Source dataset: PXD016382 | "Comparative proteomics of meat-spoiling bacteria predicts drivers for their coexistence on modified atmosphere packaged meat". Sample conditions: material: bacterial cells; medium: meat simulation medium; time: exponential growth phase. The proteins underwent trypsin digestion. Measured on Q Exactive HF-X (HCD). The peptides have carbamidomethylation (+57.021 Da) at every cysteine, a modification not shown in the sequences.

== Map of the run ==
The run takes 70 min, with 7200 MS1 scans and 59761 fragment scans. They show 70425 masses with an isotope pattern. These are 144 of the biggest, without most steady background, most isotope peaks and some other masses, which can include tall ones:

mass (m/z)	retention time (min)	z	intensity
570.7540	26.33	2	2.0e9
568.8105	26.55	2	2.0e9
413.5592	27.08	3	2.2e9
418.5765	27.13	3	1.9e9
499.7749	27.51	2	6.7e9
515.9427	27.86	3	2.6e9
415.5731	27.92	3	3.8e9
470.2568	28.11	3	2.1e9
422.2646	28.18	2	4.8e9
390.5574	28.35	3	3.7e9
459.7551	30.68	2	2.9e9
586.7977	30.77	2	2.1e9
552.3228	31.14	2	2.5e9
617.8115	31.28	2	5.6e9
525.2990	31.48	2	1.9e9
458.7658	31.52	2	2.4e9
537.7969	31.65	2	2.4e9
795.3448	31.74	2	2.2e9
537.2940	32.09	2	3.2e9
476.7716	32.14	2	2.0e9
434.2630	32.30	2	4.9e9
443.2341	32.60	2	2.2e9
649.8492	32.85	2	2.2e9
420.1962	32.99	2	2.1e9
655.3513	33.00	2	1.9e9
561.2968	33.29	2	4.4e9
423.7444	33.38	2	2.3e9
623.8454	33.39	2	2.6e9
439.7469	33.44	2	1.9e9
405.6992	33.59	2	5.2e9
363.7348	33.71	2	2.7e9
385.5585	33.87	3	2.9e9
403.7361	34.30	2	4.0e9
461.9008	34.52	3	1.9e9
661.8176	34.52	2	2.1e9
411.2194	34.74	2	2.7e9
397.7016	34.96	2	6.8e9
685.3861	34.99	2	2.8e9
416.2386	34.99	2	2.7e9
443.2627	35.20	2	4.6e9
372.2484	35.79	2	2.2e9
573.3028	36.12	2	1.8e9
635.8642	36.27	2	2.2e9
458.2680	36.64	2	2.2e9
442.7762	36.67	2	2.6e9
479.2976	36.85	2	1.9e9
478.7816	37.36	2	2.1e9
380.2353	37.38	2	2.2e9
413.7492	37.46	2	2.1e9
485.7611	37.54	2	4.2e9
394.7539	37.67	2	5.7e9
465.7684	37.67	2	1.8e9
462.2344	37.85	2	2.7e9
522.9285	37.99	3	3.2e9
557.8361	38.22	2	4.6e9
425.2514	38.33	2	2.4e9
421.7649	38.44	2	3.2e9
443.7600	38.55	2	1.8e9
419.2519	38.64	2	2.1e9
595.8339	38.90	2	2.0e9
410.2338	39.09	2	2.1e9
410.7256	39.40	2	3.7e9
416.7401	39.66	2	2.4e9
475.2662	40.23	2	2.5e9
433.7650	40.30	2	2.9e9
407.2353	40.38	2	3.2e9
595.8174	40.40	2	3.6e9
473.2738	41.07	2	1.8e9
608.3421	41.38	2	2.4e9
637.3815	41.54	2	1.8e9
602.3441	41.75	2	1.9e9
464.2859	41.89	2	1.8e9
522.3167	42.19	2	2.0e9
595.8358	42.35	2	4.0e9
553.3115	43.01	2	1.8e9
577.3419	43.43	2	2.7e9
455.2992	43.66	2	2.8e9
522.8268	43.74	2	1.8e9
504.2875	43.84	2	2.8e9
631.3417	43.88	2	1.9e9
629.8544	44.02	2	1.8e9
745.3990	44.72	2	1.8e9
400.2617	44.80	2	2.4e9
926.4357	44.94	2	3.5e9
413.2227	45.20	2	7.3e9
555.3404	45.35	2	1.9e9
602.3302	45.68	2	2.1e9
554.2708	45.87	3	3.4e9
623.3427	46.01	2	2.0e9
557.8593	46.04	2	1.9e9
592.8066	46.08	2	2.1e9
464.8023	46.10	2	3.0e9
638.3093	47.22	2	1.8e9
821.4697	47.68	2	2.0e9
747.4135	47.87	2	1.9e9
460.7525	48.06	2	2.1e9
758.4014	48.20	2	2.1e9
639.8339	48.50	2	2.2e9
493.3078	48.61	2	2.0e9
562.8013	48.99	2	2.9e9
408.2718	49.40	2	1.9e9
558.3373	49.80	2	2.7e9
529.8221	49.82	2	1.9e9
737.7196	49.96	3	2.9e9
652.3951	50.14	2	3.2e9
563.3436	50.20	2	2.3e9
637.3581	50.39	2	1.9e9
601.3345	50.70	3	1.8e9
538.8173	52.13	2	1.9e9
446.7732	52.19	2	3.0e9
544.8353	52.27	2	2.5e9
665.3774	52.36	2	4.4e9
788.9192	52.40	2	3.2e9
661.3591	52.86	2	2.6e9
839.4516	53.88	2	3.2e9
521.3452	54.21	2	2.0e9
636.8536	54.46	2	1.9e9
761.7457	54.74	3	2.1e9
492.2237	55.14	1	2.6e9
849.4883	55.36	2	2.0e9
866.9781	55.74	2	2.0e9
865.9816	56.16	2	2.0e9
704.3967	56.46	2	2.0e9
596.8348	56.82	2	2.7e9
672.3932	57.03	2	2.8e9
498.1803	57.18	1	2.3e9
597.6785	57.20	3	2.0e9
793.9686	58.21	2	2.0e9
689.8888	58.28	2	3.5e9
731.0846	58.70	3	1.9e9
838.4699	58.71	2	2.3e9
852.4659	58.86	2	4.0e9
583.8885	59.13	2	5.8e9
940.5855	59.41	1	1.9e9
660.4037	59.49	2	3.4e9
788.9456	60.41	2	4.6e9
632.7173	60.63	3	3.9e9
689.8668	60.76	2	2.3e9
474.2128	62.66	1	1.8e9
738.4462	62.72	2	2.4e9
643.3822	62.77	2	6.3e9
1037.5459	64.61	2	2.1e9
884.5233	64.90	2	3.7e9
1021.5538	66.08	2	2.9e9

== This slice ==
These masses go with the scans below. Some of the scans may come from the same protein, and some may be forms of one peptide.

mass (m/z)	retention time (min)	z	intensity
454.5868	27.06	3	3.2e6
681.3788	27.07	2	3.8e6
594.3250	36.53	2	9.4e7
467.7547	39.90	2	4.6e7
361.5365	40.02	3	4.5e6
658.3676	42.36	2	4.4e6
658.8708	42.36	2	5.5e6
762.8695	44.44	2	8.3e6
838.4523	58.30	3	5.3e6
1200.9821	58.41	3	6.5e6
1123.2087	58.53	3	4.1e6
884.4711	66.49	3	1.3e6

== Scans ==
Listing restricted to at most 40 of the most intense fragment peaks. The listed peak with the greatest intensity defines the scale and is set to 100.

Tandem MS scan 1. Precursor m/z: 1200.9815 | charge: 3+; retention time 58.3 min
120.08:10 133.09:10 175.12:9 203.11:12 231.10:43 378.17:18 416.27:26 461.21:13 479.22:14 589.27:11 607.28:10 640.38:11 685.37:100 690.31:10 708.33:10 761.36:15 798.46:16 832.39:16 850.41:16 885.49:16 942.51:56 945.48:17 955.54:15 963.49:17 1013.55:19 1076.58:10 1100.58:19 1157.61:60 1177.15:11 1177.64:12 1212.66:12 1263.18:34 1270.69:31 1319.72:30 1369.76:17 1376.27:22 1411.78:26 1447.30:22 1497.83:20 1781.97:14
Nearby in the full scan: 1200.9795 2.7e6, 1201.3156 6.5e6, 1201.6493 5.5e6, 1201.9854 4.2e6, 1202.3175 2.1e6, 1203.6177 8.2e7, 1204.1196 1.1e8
Candidate sequences:
#1 TEFTQTAALITANETVKPDSIVIGSAGSLPGDLQR (0.99)
Assigned peaks: 120.08 imm F | 175.12 y1+ | 203.11 a2+ | 231.10 b2+ | 378.17 b3+ | 416.27 y3+ | 461.21 b4-H2O+ | 479.22 b4+ | 589.27 b5-H2O+ | 607.28 b5+ | 685.37 y6+ | 690.31 b6-H2O+ | 708.33 b6+ | 761.36 b7-H2O+ | 798.46 y7+ | 832.39 b8-H2O+ | 850.41 b8+ | 885.49 y8+ | 942.51 y9+ | 945.48 b9-H2O+ | 955.54 y19++ | 963.49 b9+ | 1013.55 y10+ | 1076.58 b10+ | 1100.58 y11+ | 1157.61 y12+ | 1177.64 b11+ | 1212.66 y24++ | 1263.18 y25++ | 1270.69 y13+ | 1319.72 y26++ | 1369.76 y14+ | 1376.27 y27++ | 1411.78 y28++ | 1447.30 y29++ | 1497.83 y30++ | 1781.97 y18+

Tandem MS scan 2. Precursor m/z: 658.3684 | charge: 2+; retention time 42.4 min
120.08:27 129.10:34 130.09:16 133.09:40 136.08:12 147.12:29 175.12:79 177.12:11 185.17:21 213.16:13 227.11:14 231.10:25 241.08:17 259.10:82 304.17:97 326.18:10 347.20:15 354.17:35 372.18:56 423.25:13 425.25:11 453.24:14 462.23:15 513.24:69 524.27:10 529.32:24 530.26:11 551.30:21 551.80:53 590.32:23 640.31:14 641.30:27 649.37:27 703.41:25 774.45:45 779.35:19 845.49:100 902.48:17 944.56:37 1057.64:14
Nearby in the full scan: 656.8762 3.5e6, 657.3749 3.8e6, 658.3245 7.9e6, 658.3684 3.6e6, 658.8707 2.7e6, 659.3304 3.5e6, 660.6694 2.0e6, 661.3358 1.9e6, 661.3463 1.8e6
Candidate sequences:
#1 EELVAAIKDAEK (0.99)
Assigned peaks: 129.10 y1-H2O+ | 130.09 y1-NH3+ | 147.12 y1+ | 185.17 internal LV-CO | 213.16 internal LV | 231.10 a2+ | 241.08 b2-H2O+ | 259.10 b2+ | 347.20 y3+ | 354.17 b3-H2O+ | 372.18 b3+ | 423.25 y8++ | 453.24 b4-H2O+ | 462.23 y4+ | 529.32 y10++ | 590.32 y5+ | 649.37 precursor-H2O++ | 703.41 y6+ | 774.45 y7+ | 845.49 y8+ | 944.56 y9+ | 1057.64 y10+

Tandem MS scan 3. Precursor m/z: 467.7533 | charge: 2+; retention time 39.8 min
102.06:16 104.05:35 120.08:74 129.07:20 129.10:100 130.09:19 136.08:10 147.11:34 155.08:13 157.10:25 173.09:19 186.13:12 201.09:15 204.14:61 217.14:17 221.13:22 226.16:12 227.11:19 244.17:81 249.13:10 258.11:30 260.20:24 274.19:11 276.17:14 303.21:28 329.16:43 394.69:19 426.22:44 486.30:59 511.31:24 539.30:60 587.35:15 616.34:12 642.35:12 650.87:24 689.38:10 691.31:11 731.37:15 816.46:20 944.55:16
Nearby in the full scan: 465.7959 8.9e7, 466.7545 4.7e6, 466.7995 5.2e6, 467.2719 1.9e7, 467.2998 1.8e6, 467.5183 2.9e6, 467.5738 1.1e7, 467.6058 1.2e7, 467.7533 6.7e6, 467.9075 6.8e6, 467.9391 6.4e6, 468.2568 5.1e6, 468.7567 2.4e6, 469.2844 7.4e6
Candidate sequences:
#1 EAFTPEIK (0.99)
Assigned peaks: 102.06 a1+ | 120.08 imm F | 129.10 y1-H2O+ | 130.09 y1-NH3+ | 147.11 y1+ | 173.09 a2+ | 201.09 b2+ | 260.20 y2+ | 486.30 y4+ | 587.35 y5+
Probably co-isolated: RGDPLMDGSIDPK (3+), giving 244.17 y2+ | 329.16 b3+ | 426.22 b4+ | 539.30 b5+ | 616.34 y6+ | 731.37 y7+

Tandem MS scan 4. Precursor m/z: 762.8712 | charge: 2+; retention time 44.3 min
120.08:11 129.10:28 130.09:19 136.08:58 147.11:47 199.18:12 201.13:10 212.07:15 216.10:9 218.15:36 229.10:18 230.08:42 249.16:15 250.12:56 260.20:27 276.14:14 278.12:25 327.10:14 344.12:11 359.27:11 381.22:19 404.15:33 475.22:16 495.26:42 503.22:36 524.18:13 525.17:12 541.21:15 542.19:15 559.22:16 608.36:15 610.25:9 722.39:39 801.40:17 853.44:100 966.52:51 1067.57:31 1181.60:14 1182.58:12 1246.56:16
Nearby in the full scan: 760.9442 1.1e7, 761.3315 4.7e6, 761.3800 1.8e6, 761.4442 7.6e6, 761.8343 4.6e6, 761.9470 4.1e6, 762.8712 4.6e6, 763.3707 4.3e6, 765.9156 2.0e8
Candidate sequences:
#1 DNNNTIMNINYAK (0.99)
Assigned peaks: 129.10 y1-H2O+ | 130.09 y1-NH3+ | 136.08 imm Y | 147.11 y1+ | 201.13 y2-NH3+ | 212.07 b2-H2O+ | 216.10 internal NT | 218.15 y2+ | 229.10 internal NN | 230.08 b2+ | 250.12 internal NY-CO | 278.12 internal NY | 327.10 b3-NH3+ | 344.12 b3+ | 381.22 y3+ | 495.26 y4+ | 541.21 b5-H2O+ | 542.19 b5-NH3+ | 559.22 b5+ | 722.39 y6+ | 853.44 y7+ | 966.52 y8+ | 1067.57 y9+

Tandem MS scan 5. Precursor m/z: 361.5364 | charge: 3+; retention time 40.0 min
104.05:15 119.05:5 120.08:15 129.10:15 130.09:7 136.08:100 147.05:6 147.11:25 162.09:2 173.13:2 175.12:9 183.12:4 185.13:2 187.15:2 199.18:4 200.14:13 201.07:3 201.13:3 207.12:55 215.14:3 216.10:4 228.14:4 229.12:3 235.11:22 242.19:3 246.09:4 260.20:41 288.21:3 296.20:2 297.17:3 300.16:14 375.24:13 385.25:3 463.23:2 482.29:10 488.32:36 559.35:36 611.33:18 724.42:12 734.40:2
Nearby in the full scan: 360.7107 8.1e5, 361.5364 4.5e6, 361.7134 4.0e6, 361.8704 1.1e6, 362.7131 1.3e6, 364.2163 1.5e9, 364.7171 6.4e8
Candidate sequences:
#1 MNIIEGHLR (0.90)
Assigned peaks: 104.05 imm M | 175.12 y1+ | 246.09 b2+ | 288.21 y2+ | 297.17 y5-H2O++ | 482.29 y4+ | 611.33 y5+ | 724.42 y6+

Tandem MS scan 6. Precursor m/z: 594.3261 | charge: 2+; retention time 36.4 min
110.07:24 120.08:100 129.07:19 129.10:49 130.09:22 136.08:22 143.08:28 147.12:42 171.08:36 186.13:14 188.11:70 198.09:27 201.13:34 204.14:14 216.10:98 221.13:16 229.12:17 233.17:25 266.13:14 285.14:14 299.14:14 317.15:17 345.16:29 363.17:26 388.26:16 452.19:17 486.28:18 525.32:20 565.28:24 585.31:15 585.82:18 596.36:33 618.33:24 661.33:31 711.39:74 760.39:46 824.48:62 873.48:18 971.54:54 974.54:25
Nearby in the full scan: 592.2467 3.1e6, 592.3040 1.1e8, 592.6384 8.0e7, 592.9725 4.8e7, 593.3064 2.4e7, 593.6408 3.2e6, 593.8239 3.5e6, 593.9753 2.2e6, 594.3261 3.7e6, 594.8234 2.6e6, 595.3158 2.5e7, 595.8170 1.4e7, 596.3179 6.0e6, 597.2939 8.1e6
Candidate sequences: unidentified

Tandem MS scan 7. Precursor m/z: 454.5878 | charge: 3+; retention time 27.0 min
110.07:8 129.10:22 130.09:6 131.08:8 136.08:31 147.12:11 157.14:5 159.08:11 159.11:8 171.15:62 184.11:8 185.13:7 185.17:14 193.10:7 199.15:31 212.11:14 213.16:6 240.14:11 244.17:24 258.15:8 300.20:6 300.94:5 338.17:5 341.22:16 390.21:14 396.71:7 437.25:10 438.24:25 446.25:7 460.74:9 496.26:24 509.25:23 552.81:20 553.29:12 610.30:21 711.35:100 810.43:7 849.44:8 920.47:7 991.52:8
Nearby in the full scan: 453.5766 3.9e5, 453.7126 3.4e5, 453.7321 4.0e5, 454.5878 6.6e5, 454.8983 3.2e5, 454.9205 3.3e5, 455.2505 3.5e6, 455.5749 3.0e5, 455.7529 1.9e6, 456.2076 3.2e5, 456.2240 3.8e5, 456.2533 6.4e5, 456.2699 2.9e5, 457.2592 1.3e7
Candidate sequences:
#1 ASVLAANTTKEEK (0.99)
Assigned peaks: 129.10 y1-H2O+ | 130.09 y1-NH3+ | 131.08 a2+ | 147.12 y1+ | 159.08 b2+ | 240.14 b3-H2O+ | 258.15 b3+ | 460.74 y8++ | 496.26 y9++ | 552.81 y10++ | 849.44 y7+ | 991.52 y9+
Probably co-isolated: VVTTGYGGR (2+), giving 199.15 b2+ | 300.20 b3+ | 509.25 y5+ | 610.30 y6+ | 711.35 y7+ | 810.43 y8+

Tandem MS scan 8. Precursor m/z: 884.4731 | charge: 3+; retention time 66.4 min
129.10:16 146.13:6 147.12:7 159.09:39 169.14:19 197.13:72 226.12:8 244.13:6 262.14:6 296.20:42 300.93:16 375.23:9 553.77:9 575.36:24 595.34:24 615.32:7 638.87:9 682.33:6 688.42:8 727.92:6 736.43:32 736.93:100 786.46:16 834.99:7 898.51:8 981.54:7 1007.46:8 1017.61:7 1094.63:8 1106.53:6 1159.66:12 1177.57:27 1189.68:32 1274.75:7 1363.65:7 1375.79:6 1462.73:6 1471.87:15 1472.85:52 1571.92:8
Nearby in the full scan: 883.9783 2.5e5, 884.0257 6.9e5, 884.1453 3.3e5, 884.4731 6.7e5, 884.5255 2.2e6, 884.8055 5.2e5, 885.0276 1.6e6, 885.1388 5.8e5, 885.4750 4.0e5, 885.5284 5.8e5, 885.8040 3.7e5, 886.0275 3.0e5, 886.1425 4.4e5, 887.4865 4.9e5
Candidate sequences:
#1 HDVPTDNIDVAWVPGAFEIPFIAK (0.90)
Assigned peaks: 129.10 y1-H2O+ | 147.12 y1+ | 159.09 imm W | 226.12 internal PGA | 553.77 b10++ | 575.36 y5+ | 595.34 y11++ | 615.32 internal PGAFEI | 682.33 b12++ | 1007.46 b9+ | 1106.53 b10+ | 1177.57 b11+ | 1189.68 y11+ | 1363.65 b12+ | 1462.73 b13+
Probably co-isolated: VPVPTGSLTELVTVLDK (2+), giving 197.13 b2+ | 262.14 y2+ | 296.20 b3+ | 375.23 y3+ | 981.54 b10+ | 1094.63 b11+ | 1375.79 y13+ | 1472.85 y14+ | 1571.92 y15+

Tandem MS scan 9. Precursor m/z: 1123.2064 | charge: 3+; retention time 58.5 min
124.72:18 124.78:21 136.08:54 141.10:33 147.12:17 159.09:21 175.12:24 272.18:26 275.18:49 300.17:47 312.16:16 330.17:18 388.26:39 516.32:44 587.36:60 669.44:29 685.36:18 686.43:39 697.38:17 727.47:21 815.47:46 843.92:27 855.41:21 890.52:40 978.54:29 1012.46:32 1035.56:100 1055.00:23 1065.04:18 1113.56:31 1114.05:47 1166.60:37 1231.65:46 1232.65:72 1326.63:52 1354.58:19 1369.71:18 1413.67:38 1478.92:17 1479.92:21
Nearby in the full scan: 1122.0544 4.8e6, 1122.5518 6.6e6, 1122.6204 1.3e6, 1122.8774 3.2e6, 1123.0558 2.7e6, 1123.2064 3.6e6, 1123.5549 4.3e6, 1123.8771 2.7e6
Candidate sequences:
#1 LWNTTVPHTYNLEYGYSCMGYEVAGALGAK with an M+2 precursor (0.40)
#2 LWNTTVPHTYN[Deamidated]LEYGYSCMGYEVAGALGAK with an M+1 precursor (0.35)
#3 LWN[Deamidated]TTVPHTYNLEYGYSCMGYEVAGALGAK with an M+1 precursor (0.10)
The extra dalton could be deamidation or an isotope peak.
Assigned peaks, assuming the first: 136.08 imm Y | 147.12 y1+ | 159.09 imm W | 272.18 a2+ | 275.18 y3+ | 300.17 b2+ | 388.26 y4+ | 516.32 y6+ | 587.36 y7+ | 686.43 y8+ | 697.38 b6-H2O+ | 815.47 y9+ | 978.54 y10+ | 1035.56 y11+ | 1166.60 y12+ | 1326.63 y13+ | 1413.67 y14+

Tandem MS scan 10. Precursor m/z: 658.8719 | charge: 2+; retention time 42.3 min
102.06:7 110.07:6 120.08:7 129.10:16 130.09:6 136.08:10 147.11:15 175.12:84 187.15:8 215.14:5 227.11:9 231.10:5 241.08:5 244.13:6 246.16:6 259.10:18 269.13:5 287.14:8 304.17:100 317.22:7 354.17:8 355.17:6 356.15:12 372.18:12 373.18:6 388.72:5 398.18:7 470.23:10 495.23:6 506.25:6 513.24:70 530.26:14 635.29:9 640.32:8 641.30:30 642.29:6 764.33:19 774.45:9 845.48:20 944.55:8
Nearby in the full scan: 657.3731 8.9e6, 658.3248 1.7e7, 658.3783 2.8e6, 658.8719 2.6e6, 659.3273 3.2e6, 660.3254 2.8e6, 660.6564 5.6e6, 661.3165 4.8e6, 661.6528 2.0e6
Candidate sequences:
#1 EELVAAIKDAEK with an M+1 precursor (0.90)
Assigned peaks: 102.06 a1+ | 129.10 y1-H2O+ | 130.09 y1-NH3+ | 147.11 y1+ | 231.10 a2+ | 241.08 b2-H2O+ | 259.10 b2+ | 354.17 b3-H2O+ | 372.18 b3+ | 774.45 y7+ | 845.48 y8+ | 944.55 y9+

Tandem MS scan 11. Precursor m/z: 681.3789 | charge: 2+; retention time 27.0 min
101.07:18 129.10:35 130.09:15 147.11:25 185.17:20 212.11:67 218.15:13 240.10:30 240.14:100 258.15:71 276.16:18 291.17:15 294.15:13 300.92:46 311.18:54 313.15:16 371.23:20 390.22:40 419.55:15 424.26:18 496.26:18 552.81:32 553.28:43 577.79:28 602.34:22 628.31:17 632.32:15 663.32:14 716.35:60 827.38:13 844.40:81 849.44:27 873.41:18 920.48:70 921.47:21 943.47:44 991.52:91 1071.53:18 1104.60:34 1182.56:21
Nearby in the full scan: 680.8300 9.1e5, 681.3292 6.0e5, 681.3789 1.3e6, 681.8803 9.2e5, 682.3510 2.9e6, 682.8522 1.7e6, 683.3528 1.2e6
Same neutral mass as scan 7, at another charge and at about the same time. Shared peaks include that scan's b3+, y1+, y7+, y9+, y9++ and y10++.
Candidate sequences:
#1 ASVLAANTTKEEK (0.99)
Assigned peaks: 129.10 y1-H2O+ | 130.09 y1-NH3+ | 147.11 y1+ | 240.14 b3-H2O+ | 258.15 b3+ | 276.16 y2+ | 371.23 b4+ | 424.26 b5-H2O+ | 496.26 y9++ | 552.81 y10++ | 602.34 y11++ | 849.44 y7+ | 920.48 y8+ | 991.52 y9+ | 1104.60 y10+

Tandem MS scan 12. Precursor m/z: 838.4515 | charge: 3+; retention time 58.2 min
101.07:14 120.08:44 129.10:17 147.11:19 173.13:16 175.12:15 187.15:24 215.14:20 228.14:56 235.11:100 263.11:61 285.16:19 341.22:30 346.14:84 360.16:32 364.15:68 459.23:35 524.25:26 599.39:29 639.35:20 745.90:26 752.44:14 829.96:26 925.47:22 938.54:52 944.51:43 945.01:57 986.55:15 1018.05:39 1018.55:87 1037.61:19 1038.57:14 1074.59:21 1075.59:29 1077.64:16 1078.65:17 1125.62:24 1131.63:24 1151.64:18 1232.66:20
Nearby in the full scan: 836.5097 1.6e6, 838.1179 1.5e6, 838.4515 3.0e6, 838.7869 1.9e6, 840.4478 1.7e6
Candidate sequences:
#1 DFTLFTQAELLASHSNHPEIIK with an M+2 precursor (0.90)
Assigned peaks: 101.07 imm Q | 120.08 imm F | 129.10 y1-H2O+ | 147.11 y1+ | 187.15 y3++ | 215.14 internal TL | 235.11 a2+ | 263.11 b2+ | 346.14 b3-H2O+ | 364.15 b3+ | 459.23 b4-H2O+ | 599.39 y5+ | 829.96 y15++ | 944.51 y17++ | 945.01 y17++ isotope | 1018.05 y18++ | 1018.55 y18++ isotope | 1074.59 y9+ | 1075.59 y9+ isotope | 1232.66 y11+

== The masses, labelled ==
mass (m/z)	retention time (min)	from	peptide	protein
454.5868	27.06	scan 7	ASVLAANTTKEEK	iolD
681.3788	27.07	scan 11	ASVLAANTTKEEK	iolD
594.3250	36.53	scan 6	unknown	-
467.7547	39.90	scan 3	EAFTPEIK	iolD
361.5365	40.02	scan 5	MNIIEGHLR	ribH
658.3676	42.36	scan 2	EELVAAIKDAEK	iolD
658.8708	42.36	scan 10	EELVAAIKDAEK with an M+1 precursor	iolD
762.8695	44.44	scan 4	DNNNTIMNINYAK	iolD
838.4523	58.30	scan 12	DFTLFTQAELLASHSNHPEIIK with an M+2 precursor	Cupin (A0A1D2K3K9)
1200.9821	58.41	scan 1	TEFTQTAALITANETVKPDSIVIGSAGSLPGDLQR	iolD
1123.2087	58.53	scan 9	LWNTTVPHTYNLEYGYSCMGYEVAGALGAK with an M+2 precursor (uncertain)	iolD
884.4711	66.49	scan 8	HDVPTDNIDVAWVPGAFEIPFIAK	ribH

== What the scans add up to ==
- Scans 1, 2, 3, 4, 7, 9, 10 and 11: 6 peptides of 3D-(3,5/4)-trihydroxycyclohexane-1,2-dione acylhydrolase (Decyclizing) (iolD, A0A1D2LCV4). These scans cover residues 389-396, 413-477, 542-554, 570-581 and 616-628 of its 635 residues.
- Scans 5 and 8: 2 peptides of 6,7-dimethyl-8-ribityllumazine synthase (ribH, A0A1D2LNM6). These scans cover residues 1-9 and 41-64 of its 154 residues.